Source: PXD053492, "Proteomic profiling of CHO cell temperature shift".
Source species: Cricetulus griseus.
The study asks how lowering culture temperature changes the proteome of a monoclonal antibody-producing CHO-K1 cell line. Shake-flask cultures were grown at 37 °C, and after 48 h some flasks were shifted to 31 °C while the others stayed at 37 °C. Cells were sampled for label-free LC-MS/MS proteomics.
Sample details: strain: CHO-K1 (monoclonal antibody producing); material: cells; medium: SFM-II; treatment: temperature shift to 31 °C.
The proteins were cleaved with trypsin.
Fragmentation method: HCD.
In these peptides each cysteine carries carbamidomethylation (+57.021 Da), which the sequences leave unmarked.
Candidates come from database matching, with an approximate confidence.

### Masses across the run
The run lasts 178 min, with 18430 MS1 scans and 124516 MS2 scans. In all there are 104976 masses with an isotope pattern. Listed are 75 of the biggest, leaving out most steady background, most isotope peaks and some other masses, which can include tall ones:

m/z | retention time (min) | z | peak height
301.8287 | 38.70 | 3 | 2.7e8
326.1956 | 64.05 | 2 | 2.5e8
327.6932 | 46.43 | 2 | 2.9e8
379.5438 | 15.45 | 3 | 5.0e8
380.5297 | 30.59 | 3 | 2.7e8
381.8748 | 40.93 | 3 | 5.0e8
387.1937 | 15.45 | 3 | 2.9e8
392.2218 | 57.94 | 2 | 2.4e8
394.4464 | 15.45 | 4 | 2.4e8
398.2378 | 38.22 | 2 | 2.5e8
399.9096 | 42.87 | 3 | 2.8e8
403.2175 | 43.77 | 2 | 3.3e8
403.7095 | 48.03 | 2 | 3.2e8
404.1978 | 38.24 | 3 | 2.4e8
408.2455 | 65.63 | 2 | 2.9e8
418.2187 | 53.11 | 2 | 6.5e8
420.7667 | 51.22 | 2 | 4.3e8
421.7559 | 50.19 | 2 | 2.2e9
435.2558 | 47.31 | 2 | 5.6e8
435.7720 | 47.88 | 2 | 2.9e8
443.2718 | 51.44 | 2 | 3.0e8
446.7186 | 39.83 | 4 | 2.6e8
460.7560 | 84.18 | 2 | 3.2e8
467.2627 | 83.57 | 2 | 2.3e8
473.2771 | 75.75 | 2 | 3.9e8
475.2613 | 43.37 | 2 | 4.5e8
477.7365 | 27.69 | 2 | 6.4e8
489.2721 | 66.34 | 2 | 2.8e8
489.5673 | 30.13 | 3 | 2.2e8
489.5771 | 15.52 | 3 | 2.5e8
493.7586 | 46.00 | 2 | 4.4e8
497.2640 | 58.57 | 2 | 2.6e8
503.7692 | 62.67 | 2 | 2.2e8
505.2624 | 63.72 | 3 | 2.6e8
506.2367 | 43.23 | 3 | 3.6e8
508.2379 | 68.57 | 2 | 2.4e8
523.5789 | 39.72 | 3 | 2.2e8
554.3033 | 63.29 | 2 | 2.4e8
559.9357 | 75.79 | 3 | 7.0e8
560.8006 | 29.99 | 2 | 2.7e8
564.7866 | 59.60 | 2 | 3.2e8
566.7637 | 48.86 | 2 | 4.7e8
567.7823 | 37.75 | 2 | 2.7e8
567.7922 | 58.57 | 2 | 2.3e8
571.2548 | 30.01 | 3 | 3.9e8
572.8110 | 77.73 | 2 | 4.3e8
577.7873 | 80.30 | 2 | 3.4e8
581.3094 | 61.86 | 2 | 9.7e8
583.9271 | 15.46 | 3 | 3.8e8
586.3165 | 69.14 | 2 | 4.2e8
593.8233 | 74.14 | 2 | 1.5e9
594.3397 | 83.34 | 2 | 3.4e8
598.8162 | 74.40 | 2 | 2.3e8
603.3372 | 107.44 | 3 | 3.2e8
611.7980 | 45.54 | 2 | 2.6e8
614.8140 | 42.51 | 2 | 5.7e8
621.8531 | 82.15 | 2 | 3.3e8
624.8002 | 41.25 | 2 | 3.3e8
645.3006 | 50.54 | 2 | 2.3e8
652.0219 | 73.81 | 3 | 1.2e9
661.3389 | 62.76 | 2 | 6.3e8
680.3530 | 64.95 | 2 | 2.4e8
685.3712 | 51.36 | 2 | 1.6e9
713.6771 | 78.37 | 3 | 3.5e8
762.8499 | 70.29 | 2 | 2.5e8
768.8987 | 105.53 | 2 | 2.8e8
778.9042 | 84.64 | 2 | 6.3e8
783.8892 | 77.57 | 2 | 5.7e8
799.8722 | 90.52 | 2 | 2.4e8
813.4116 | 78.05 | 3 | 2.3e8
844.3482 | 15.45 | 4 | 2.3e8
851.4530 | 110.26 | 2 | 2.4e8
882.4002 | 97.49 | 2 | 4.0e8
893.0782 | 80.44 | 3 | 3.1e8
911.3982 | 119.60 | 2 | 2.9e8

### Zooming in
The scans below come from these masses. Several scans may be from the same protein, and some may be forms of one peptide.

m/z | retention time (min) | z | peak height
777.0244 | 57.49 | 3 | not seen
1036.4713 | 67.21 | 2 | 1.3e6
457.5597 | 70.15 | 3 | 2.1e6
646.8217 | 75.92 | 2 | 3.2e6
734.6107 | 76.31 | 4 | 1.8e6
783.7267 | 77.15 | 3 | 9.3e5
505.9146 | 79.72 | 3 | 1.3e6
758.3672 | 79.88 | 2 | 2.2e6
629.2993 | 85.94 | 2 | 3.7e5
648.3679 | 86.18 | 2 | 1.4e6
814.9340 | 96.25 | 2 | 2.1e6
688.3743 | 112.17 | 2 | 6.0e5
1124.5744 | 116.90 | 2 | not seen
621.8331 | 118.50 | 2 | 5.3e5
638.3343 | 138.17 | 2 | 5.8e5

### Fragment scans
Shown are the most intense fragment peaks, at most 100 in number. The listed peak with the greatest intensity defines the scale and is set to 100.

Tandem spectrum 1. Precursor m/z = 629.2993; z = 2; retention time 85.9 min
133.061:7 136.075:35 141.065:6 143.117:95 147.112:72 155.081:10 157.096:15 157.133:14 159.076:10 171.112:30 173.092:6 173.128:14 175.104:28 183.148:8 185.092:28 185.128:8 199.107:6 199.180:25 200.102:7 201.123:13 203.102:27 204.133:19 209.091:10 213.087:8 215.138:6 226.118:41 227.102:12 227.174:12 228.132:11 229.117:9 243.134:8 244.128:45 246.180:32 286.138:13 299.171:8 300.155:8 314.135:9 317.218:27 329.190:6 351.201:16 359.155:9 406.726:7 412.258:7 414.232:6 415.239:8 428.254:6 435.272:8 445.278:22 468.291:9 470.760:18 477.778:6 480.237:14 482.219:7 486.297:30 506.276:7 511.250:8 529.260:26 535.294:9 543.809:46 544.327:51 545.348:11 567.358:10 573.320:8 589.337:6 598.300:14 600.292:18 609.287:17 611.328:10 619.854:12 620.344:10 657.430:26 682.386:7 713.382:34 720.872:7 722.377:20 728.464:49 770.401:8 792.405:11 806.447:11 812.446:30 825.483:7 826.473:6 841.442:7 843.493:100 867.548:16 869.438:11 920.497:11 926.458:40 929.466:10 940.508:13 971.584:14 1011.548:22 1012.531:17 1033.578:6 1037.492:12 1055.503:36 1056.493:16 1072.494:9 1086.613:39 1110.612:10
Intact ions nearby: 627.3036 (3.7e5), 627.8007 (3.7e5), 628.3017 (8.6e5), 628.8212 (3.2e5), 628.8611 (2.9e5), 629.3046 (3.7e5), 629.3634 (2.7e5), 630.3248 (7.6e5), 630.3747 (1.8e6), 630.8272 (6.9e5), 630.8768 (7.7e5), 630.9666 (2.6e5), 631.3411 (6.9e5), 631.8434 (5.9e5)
Sequences that fit: {"TTEGFLEEFGK": "secure, 99%"}
Labelled peaks:
- y1, 147.112
- y2, 204.133
- y3, 351.201
- y5, 609.287
- y6, 722.377
- y7, 869.438
- y8, 926.458
- y9, 1055.503
- b2, 203.102
- y9-H2O, 1037.492
- b2-H2O, 185.092
- b3-H2O, 314.135

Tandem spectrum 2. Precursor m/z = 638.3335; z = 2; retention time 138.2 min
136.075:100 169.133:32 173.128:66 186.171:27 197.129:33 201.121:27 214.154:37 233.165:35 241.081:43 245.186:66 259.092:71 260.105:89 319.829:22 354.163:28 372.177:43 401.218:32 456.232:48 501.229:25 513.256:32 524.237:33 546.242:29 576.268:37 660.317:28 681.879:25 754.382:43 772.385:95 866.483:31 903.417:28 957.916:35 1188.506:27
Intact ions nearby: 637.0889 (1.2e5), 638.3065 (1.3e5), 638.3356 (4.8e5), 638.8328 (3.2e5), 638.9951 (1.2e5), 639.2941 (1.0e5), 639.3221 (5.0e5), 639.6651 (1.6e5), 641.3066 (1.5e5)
Sequences that fit: {"EEIFGPVMQIL": "secure, 99%"}
Labelled peaks:
- y2, 245.186
- b2, 259.092
- b3, 372.177
- b5, 576.268
- b7, 772.385
- b8, 903.417
- b2-H2O, 241.081
- b3-H2O, 354.163
- b4-H2O, 501.229
- b7-H2O, 754.382
- int(FGPV), 401.218

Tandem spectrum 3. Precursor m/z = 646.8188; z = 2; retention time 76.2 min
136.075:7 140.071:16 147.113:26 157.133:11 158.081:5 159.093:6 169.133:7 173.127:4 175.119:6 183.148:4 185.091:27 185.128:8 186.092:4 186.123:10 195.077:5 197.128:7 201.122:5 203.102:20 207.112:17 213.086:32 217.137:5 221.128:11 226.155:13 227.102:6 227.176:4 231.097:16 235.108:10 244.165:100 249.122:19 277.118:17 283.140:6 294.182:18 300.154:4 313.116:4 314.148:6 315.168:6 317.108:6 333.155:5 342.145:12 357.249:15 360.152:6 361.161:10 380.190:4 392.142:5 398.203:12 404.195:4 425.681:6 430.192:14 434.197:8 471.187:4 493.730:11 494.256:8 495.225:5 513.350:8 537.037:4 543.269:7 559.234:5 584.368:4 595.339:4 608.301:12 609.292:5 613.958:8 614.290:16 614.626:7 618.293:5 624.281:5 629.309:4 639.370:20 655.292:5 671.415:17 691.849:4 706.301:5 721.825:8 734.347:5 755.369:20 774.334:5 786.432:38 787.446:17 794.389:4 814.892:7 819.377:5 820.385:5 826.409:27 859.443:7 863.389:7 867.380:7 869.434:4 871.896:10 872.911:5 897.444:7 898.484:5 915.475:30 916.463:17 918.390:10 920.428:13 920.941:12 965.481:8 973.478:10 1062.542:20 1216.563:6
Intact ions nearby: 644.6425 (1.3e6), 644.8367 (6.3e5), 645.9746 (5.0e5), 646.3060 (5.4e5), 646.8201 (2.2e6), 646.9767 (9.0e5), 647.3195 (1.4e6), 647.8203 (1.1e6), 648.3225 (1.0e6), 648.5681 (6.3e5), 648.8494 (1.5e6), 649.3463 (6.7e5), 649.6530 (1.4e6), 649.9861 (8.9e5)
Sequences that fit: {"ETFEDSNLLPK": "secure, 99%"}
Labelled peaks:
- y1, 147.113
- y2, 244.165
- y3, 357.249
- y5, 584.368
- y7, 786.432
- y8, 915.475
- y9, 1062.542
- b2, 231.097
- y2-H2O, 226.155
- b2-H2O, 213.086
- b3-H2O, 360.152
- a2, 203.102
- int(SNL), 315.168
- int(DSN), 317.108
- int(FED), 392.142
- int(DSNL), 430.192
Probably mixed in: VPDGKPENEFAFNAEFK (3+, m/z 646.98): b2 197.128, y2 294.182, y4 494.256, y5 608.301, y6 755.369, y7 826.409, y8 973.478, y10 1216.563

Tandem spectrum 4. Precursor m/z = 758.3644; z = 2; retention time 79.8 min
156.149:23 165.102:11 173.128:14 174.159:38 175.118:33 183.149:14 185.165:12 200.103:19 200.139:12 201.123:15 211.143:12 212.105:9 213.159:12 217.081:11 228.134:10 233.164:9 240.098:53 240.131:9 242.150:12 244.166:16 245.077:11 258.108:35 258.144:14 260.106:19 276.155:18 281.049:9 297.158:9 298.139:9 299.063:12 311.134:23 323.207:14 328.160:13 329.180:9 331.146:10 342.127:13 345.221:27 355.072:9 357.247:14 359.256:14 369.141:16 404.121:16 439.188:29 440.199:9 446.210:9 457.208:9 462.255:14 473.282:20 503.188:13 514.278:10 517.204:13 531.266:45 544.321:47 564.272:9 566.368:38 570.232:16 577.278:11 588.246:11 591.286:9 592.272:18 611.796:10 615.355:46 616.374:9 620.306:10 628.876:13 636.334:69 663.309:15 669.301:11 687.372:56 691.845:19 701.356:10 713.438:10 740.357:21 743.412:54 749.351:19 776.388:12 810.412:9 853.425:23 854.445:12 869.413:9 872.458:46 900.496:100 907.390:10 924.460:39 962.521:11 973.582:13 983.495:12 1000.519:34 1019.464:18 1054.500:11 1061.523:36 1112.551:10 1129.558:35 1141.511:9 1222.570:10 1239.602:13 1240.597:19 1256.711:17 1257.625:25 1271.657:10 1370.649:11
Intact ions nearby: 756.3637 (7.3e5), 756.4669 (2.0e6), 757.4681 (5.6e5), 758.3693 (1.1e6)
Sequences that fit: {"DEPLHALYDSVEK": "secure, 99%"}
Labelled peaks:
- y2, 276.155
- y4, 462.255
- y5, 577.278
- y6, 740.357
- y7, 853.425
- y8, 924.460
- y9, 1061.523
- y9^2, 531.266
- y11, 1271.657
- y11^2, 636.334
- b2, 245.077
- b3, 342.127
- b5, 592.272
- b6, 663.309
- b7, 776.388
- b9, 1054.500
- b10, 1141.511
- b11, 1240.597
- y2-H2O, 258.144
- y12-H2O^2, 691.845
- b11-H2O, 1222.570
- b11-H2O^2, 611.796
- a2, 217.081
- parent-H2O^2, 749.351
Probably mixed in: EQAQMVQSLQEQEQAAQGLR (3+, m/z 758.04): y1 175.118, b2 258.108, y3 345.221, y4 473.282, y5 544.321, b5 588.246, y6 615.355, y7 743.412, y8 872.458, y9 1000.519, y10 1129.558

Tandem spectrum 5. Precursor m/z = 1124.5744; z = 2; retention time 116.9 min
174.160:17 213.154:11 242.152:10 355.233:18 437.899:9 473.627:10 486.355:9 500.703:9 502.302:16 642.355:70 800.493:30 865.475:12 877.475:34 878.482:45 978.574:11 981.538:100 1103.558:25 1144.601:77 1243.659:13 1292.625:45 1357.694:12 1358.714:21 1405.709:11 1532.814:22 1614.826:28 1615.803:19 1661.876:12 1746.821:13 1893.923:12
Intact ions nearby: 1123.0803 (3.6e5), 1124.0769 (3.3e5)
Sequences that fit: {"LLQFMEQNVYPLEPELQR at M+1": "favoured, 75%", "LLQFMEQN[+0.9840]VYPLEPELQR": "outside chance, 15%"}
Labelled peaks (first sequence):
- y5, 642.355
- y8, 981.538
- y9, 1144.601
- y10, 1243.659
- y11, 1357.694
- y13, 1614.826
- b3, 355.233
- b4, 502.302
- b9, 1103.558
- int(LQ), 242.152

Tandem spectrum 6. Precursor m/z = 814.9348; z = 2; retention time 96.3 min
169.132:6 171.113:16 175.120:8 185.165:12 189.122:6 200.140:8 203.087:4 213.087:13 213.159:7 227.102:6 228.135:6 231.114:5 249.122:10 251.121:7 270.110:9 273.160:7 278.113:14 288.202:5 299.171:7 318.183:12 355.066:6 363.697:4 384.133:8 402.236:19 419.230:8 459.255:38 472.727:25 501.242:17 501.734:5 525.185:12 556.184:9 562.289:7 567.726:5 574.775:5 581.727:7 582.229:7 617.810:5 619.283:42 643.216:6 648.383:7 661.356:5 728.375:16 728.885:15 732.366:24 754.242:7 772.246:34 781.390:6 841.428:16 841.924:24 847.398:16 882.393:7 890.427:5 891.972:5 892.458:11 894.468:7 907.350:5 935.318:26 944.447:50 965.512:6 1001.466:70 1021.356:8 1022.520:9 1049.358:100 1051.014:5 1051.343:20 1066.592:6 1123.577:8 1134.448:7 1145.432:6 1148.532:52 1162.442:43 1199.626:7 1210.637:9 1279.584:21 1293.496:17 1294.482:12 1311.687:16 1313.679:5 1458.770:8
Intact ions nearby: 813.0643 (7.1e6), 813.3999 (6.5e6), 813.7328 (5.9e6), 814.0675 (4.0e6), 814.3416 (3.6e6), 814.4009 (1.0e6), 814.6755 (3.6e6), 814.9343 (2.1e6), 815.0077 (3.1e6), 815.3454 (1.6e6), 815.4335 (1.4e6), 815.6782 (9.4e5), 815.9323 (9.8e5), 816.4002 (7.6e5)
Sequences that fit: {"VAFTGSTEVGHLIQVA": "favoured, 75%"}
Labelled peaks:
- y2, 189.122
- y10, 1066.592
- y12, 1210.637
- y13, 1311.687
- y14, 1458.770
- b2, 171.113
- b3, 318.183
- b4, 419.230
- b9, 892.458
- b12, 1199.626
- y3-H2O, 299.171

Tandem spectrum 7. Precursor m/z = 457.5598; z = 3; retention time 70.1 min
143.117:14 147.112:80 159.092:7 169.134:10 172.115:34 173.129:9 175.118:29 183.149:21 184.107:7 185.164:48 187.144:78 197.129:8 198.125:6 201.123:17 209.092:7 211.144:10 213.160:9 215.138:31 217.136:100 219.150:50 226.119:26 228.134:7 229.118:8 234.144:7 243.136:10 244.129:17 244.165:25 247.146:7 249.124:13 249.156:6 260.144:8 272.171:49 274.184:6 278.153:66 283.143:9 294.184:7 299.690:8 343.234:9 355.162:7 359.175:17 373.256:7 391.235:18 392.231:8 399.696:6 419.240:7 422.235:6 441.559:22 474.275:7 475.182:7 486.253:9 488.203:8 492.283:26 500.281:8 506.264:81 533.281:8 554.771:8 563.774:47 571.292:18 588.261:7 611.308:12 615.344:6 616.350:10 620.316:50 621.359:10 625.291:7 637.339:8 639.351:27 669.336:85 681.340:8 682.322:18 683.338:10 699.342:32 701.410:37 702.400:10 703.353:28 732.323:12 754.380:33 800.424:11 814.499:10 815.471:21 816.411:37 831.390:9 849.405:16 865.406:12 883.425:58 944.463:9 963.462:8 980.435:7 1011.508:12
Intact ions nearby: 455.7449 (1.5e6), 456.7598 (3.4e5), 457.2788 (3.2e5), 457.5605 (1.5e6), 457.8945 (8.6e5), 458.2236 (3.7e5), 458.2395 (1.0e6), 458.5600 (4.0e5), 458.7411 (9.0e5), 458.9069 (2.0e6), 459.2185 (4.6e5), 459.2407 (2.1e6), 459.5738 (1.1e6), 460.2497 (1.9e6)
Sequences that fit: {"MLDKEDFTIMK": "secure, 99%"}
Labelled peaks:
- y1, 147.112
- y2, 278.153
- y3, 391.235
- y4, 492.283
- y5, 639.351
- y6, 754.380
- y7, 883.425
- y8, 1011.508
- y8^2, 506.264
- y9^2, 563.774
- y10^2, 620.316
- b6, 732.323
- b8, 980.435
- y4-H2O, 474.275
- y7-H2O, 865.406
- y9-H2O^2, 554.771
- y10-H2O^2, 611.308
- a2, 217.136
- int(LDKE), 486.253

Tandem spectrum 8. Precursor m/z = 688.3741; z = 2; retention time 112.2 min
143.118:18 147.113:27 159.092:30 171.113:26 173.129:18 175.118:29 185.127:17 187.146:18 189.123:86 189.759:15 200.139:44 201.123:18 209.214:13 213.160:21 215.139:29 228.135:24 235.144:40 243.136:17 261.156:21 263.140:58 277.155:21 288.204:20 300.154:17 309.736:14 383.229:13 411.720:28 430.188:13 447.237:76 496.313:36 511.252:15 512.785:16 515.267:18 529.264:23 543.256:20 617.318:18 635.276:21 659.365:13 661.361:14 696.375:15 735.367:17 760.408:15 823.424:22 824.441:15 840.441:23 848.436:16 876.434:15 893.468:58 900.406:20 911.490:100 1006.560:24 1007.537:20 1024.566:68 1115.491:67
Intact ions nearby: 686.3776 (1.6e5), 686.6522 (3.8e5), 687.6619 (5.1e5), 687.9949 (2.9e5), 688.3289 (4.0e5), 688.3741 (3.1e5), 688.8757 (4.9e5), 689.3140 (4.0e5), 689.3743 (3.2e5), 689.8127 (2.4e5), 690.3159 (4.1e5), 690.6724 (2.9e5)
Sequences that fit: {"VAEQTPLTALYVA": "secure, 99%"}
Labelled peaks:
- y2, 189.123
- b2, 171.113
- b3, 300.154
- b5, 529.264
- b8, 840.441
- b9, 911.490
- b10, 1024.566
- b5-H2O, 511.252
- b8-NH3, 823.424
- b9-H2O, 893.468
- b10-H2O, 1006.560
- b10-NH3, 1007.537
- a2, 143.118
- int(PLTA), 383.229
- int(PLTAL), 496.313

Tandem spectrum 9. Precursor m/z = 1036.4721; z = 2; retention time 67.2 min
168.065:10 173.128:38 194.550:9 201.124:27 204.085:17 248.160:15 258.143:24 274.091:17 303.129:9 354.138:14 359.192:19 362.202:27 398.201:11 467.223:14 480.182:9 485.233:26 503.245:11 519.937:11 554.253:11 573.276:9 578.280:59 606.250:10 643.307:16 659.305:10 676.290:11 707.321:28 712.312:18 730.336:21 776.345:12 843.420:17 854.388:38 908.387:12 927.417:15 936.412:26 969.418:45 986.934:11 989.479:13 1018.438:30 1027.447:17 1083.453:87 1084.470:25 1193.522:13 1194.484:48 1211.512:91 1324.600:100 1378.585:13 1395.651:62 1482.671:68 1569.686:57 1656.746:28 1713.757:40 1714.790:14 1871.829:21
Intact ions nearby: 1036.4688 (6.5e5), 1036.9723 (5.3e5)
Sequences that fit: {"SLGTGSSSALQNDFESENTK": "secure, 99%"}
Labelled peaks:
- y2, 248.160
- y3, 362.202
- y5, 578.280
- y6, 707.321
- y7, 854.388
- y8, 969.418
- y9, 1083.453
- y10, 1211.512
- y10^2, 606.250
- y11, 1324.600
- y12, 1395.651
- y13, 1482.671
- y14, 1569.686
- y15, 1656.746
- y16, 1713.757
- y18, 1871.829
- y18^2, 936.412
- b2, 201.124
- b3, 258.143
- b4, 359.192
- b6, 503.245
- b11, 989.479
- y10-H2O, 1193.522
- y10-NH3, 1194.484
- y12-NH3, 1378.585
- y14-H2O^2, 776.345
- y18-H2O^2, 927.417
- b5-H2O, 398.201
- b6-H2O, 485.233
- b8-H2O, 659.305
- b9-H2O, 730.336
- b10-H2O, 843.420
- a2, 173.128
- int(GTGS), 303.129

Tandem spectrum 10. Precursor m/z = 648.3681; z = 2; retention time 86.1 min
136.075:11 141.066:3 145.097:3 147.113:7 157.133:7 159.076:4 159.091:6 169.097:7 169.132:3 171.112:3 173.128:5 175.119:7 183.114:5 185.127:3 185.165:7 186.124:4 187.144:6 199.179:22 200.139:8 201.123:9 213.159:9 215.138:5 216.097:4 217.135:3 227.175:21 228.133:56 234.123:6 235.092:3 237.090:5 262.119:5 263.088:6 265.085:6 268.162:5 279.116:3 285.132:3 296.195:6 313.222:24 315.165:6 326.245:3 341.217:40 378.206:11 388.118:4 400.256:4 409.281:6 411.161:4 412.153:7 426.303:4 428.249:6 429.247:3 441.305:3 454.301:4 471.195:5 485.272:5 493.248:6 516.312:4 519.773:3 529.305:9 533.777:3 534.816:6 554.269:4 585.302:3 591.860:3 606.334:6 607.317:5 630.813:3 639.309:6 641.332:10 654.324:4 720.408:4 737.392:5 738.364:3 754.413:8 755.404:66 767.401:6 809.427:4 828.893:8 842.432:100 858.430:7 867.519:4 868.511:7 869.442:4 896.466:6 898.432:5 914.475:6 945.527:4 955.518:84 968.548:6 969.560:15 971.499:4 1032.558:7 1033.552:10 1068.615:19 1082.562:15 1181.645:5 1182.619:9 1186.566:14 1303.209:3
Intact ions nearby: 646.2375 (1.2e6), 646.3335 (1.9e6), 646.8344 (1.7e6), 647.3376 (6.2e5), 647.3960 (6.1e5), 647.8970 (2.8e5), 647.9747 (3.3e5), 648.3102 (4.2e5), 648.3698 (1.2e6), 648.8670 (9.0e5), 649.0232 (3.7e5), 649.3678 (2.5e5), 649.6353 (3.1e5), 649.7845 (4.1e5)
Sequences that fit: {"GGLIISPEGLSPR": "secure, 99%"}
Labelled peaks:
- y1, 175.119
- y5, 529.305
- y7, 755.404
- y7^2, 378.206
- y8, 842.432
- y9, 955.518
- y10, 1068.615
- b3, 228.133
- b4, 341.217
- b5, 454.301
- y6-NH3, 641.332
- y7-H2O, 737.392
- y7-NH3, 738.364
- a3, 200.139
- a4, 313.222
- a5, 426.303
- int(GL), 171.112
- int(IS-CO), 173.128
- int(IS-H2O), 183.114
- int(LI-CO), 199.179
- int(IS), 201.123
- int(LI), 227.175

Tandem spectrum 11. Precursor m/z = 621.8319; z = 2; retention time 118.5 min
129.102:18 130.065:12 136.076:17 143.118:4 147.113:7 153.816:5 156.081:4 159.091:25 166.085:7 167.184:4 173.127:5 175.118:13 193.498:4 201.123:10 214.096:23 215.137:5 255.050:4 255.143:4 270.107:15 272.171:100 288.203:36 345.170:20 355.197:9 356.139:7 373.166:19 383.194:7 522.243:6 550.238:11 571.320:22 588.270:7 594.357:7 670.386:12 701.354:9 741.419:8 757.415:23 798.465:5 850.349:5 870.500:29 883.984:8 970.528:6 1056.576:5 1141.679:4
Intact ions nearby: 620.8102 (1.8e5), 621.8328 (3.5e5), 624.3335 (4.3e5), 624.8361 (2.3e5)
Sequences that fit: {"WWISGILDPR": "secure, 99%"}
Labelled peaks:
- y1, 175.118
- y2, 272.171
- y6, 670.386
- y7, 757.415
- y8, 870.500
- y9, 1056.576
- b2, 373.166
- y2-NH3, 255.143
- a2, 345.170
- int(IS-CO), 173.127
- int(IS), 201.123
- Imm-W, 159.091

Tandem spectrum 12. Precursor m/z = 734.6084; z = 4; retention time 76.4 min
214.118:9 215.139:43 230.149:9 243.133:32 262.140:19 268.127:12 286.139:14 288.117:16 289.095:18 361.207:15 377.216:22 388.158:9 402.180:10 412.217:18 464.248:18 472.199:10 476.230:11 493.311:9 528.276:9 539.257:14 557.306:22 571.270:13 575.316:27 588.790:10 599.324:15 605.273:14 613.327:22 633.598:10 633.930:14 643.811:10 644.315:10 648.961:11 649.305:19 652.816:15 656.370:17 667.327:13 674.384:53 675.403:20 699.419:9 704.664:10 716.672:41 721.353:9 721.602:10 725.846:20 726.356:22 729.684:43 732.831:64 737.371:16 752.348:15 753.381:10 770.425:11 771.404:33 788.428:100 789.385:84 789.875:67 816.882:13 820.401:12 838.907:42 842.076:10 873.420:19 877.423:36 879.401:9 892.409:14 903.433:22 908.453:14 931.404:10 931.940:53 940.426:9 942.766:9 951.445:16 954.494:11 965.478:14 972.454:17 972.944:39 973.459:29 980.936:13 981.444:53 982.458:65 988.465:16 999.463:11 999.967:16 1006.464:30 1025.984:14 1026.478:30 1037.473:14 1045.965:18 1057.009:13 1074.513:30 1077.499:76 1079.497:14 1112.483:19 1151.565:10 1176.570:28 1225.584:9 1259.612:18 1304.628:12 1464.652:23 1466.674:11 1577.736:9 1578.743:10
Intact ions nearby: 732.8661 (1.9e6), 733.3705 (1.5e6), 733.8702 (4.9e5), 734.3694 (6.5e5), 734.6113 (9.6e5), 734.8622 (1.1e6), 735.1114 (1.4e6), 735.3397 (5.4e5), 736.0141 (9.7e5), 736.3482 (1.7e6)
Sequences that fit: {"KTFPTVNPSTGEVICQVAEGSKEDVDK": "secure, 99%"}
Labelled peaks:
- y2, 262.140
- y3, 361.207
- y4, 476.230
- y5, 605.273
- y7, 820.401
- y8, 877.423
- y9, 1006.464
- y10, 1077.499
- y10^2, 539.257
- y11, 1176.570
- y11^2, 588.790
- y12, 1304.628
- y12^2, 652.816
- y13, 1464.652
- y13^2, 732.831
- y14, 1577.736
- y15^2, 838.907
- y16^2, 903.433
- y17^2, 931.940
- y18^2, 982.458
- y19^2, 1025.984
- y20^2, 1074.513
- y20^3, 716.672
- b2, 230.149
- b3, 377.216
- b5, 575.316
- b6, 674.384
- b7, 788.428
- b12, 1259.612
- b18^2, 965.478
- y9-H2O, 988.465
- y12-H2O^2, 643.811
- y18-H2O^2, 973.459
- b5-H2O, 557.306
- b6-H2O, 656.370
- b7-H2O, 770.425
- b7-NH3, 771.404
- b9-H2O, 954.494
- b10-H2O^2, 528.276
- int(VN), 214.118
- int(PST-H2O), 268.127
- int(PST), 286.139
- int(TGE), 288.117
- int(CQ), 289.095
- int(ICQ), 402.180
- int(PTVN), 412.217
- int(PSTGE), 472.199
- int(PSTGEV), 571.270
- y12-H2O^2 M+1, 644.315
- y19^2 M+1, 1026.478
- y14 M+1, 1578.743

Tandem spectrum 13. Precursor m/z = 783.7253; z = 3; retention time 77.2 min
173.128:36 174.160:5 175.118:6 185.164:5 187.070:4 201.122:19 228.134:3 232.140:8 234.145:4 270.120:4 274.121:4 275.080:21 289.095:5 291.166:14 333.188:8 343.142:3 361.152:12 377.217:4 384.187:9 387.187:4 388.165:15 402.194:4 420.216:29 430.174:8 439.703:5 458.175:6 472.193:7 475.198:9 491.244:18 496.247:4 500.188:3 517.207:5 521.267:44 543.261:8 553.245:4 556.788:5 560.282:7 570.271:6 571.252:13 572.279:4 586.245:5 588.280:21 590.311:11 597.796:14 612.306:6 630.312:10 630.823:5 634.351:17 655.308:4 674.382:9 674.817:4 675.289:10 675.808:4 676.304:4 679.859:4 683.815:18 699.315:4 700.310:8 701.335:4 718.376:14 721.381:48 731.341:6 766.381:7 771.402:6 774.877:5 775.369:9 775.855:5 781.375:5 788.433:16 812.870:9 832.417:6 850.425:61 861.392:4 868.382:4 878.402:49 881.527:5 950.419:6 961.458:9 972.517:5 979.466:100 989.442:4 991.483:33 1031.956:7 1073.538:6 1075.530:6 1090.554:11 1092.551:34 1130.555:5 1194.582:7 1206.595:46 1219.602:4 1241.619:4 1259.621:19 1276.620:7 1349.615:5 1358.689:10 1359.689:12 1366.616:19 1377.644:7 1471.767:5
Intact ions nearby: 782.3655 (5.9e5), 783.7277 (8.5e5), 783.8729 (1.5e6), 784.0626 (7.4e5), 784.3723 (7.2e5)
Against scan 12, the neutral mass is about 586.25 Da lighter. Recurring here: scan 12's b3, b6, b7 and b12. Shifted by that mass: scan 12's y7 to 234.145 (y2 here), y8 to 291.166 (y3 here), y9 to 420.216 (y4 here), y10 to 491.244 (y5 here), y11 to 590.311 (y6 here).
Sequences that fit: {"KTFPTVNPSTGEVICQVAEGSK": "secure, 99%"}
Labelled peaks:
- y2, 234.145
- y3, 291.166
- y4, 420.216
- y5, 491.244
- y6, 590.311
- y7, 718.376
- y8, 878.402
- y8^2, 439.703
- y9, 991.483
- y9^2, 496.247
- y10, 1090.554
- y11, 1219.602
- y12, 1276.620
- y13, 1377.644
- y15^2, 781.375
- b3, 377.217
- b6, 674.382
- b7, 788.433
- b9, 972.517
- b12, 1259.621
- b12^2, 630.312
- b13, 1358.689
- b13^2, 679.859
- b14, 1471.767
- y4-H2O, 402.194
- y7-NH3, 701.335
- y8-NH3, 861.392
- y10-NH3, 1073.538
- b7-NH3, 771.402
- b11-H2O^2, 556.788
- b12-H2O, 1241.619
- int(TGEV), 387.187
- int(CQV), 388.165
- b13 M+1, 1359.689
Probably mixed in: SLCNLEESITSTGR (2+, m/z 783.87): y1 175.118, b2 201.122, y2 232.140, y3 333.188, b3 361.152, b4 475.198, y5 521.267, b5 588.280, y6 634.351, y7 721.381, y8 850.425, y9 979.466, y10 1092.551, y11 1206.595, y12 1366.616

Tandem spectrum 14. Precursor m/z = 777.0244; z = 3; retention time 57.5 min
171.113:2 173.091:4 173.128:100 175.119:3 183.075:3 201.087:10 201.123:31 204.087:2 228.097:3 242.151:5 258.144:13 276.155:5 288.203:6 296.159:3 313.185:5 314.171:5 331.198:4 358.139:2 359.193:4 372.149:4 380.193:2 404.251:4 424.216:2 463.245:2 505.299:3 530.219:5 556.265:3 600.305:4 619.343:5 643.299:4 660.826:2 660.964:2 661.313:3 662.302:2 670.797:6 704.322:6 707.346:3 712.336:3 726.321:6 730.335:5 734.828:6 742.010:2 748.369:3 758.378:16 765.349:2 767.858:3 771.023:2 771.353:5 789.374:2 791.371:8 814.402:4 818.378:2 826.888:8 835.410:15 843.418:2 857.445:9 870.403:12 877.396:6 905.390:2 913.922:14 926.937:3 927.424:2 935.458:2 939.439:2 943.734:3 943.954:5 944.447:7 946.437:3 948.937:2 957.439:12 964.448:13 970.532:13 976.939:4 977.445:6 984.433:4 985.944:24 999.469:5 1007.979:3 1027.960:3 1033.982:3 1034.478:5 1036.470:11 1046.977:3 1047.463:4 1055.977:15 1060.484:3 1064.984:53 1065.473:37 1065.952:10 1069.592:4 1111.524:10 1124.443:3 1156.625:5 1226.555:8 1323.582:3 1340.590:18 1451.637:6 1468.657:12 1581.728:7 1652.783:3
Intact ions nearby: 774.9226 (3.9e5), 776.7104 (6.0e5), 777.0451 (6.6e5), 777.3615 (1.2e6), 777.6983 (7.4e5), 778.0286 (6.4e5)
Against scan 9, the neutral mass is about 257.12 Da heavier. Recurring here: scan 9's b2, b3 and b4. Moved by the same mass: scan 9's y5 to 835.410 (y7 here), y6 to 964.448 (y8 here), y7 to 1111.524 (y9 here), y8 to 1226.555 (y10 here), y9 to 1340.590 (y11 here).
Sequences that fit: {"SLGTGSSSALQNDFESENTKEK": "secure, 99%"}
Labelled peaks:
- y2, 276.155
- y3, 404.251
- y4, 505.299
- y5, 619.343
- y6, 748.369
- y7, 835.410
- y8, 964.448
- y9, 1111.524
- y9^2, 556.265
- y10, 1226.555
- y11, 1340.590
- y11^2, 670.797
- y12, 1468.657
- y12^2, 734.828
- y13^2, 791.371
- y14, 1652.783
- y14^2, 826.888
- y15^2, 870.403
- y16^2, 913.922
- y17^2, 957.439
- y18^2, 985.944
- y19^2, 1036.470
- y20^2, 1064.984
- b2, 201.123
- b3, 258.144
- b4, 359.193
- b16, 1581.728
- y7-NH3, 818.378
- y8-H2O, 946.437
- y11-NH3, 1323.582
- y12-NH3, 1451.637
- y12-NH3^2, 726.321
- y17-NH3^2, 948.937
- y18-H2O^2, 976.939
- y18-NH3^2, 977.445
- y19-NH3^2, 1027.960
- y20-H2O^2, 1055.977
- b9-H2O, 730.335
- b10-H2O, 843.418
- a2, 173.128
- a4, 331.198
- parent-H2O^3, 771.023
- parent-NH3^3, 771.353
- int(LG), 171.113
- int(LQ), 242.151
- int(ALQ), 313.185

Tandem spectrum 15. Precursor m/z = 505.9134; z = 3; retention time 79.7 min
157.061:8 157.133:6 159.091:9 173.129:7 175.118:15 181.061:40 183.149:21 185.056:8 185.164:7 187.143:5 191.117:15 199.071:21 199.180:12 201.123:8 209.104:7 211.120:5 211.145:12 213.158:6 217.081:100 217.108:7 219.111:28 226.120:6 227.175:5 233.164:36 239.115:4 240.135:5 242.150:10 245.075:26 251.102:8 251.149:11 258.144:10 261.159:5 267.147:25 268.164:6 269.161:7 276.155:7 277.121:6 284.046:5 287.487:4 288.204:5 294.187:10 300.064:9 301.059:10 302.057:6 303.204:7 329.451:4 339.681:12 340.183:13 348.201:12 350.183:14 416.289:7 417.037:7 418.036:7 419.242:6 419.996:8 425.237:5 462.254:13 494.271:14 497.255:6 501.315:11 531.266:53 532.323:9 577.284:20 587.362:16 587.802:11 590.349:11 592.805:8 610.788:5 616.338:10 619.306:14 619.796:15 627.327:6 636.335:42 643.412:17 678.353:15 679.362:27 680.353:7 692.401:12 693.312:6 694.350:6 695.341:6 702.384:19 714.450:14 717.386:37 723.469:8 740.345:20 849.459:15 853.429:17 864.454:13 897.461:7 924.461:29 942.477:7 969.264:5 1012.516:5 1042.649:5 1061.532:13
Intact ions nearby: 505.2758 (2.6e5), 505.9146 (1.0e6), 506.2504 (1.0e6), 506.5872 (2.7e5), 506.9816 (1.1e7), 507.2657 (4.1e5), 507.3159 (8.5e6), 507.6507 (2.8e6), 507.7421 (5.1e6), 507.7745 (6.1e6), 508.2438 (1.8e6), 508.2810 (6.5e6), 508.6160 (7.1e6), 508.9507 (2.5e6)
The same neutral mass as scan 4, in a different charge state and at about the same time. Shared peaks include scan 4's y4, y5, y6, y7, y8, y9, y9^2 and y11^2.
Sequences that fit: {"DEPLHALYDSVEK": "secure, 99%"}
Labelled peaks:
- y2, 276.155
- y4, 462.254
- y5, 577.284
- y6, 740.345
- y7, 853.429
- y8, 924.461
- y9, 1061.532
- y9^2, 531.266
- y10^2, 587.802
- y11^2, 636.335
- b2, 245.075
- y2-H2O, 258.144
- y11-H2O^2, 627.327
- a2, 217.081
- int(PLH), 348.201
- int(PLHA), 419.242
- int(PLHAL), 532.323

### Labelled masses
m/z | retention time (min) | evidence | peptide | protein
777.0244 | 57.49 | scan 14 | SLGTGSSSALQNDFESENTKEK | Swi5-dependent recombination DNA repair protein 1 homolog (A0A8C2M753)
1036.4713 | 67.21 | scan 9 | SLGTGSSSALQNDFESENTK | Swi5-dependent recombination DNA repair protein 1 homolog (A0A8C2M753)
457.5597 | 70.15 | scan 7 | MLDKEDFTIMK | Gys1
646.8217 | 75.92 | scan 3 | ETFEDSNLLPK | ASNS
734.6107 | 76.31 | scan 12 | KTFPTVNPSTGEVICQVAEGSKEDVDK | aldehyde dehydrogenase (NAD(+)) (A0A061IA65)
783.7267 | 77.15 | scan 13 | KTFPTVNPSTGEVICQVAEGSK | aldehyde dehydrogenase (NAD(+)) (A0A061IA65)
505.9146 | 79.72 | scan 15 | DEPLHALYDSVEK | ASNS
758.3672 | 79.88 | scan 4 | DEPLHALYDSVEK | ASNS
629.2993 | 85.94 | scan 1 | TTEGFLEEFGK | aldehyde dehydrogenase (NAD(+)) (A0A061IA65)
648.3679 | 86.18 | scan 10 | GGLIISPEGLSPR | aldehyde dehydrogenase (NAD(+)) (A0A061IA65)
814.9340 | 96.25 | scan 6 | VAFTGSTEVGHLIQVA (uncertain) | aldehyde dehydrogenase (NAD(+)) (A0A061IA65), if the peptide is right
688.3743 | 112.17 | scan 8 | VAEQTPLTALYVA | aldehyde dehydrogenase (NAD(+)) (A0A061IA65)
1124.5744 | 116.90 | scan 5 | LLQFMEQNVYPLEPELQR at M+1 (uncertain) | aldehyde dehydrogenase (NAD(+)) (A0A061IA65)
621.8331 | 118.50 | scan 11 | WWISGILDPR | aldehyde dehydrogenase (NAD(+)) (A0A061IA65)
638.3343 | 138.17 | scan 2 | EEIFGPVMQIL | aldehyde dehydrogenase (NAD(+)) (A0A061IA65)

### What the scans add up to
- Scans 1, 2, 5, 8, 10, 11, 12 and 13: 8 peptides of aldehyde dehydrogenase (NAD(+)) (H671_4g11405, A0A061IA65). These scans cover residues 97-107, 650-662, 670-687, 825-834, 1001-1027, 1159-1171 and 1364-1374 of its 2661 residues. Scan 6 may belong here too.
- Scans 3, 4 and 15: 2 peptides of Asparagine synthetase [glutamine-hydrolyzing] (ASNS, P19891). These scans cover residues 209-221 and 450-460 of its 561 residues.
- Scans 9 and 14: 2 peptides of Swi5-dependent recombination DNA repair protein 1 homolog (LOC100755061, A0A8C2M753). These scans cover residues 260-281 of its 375 residues.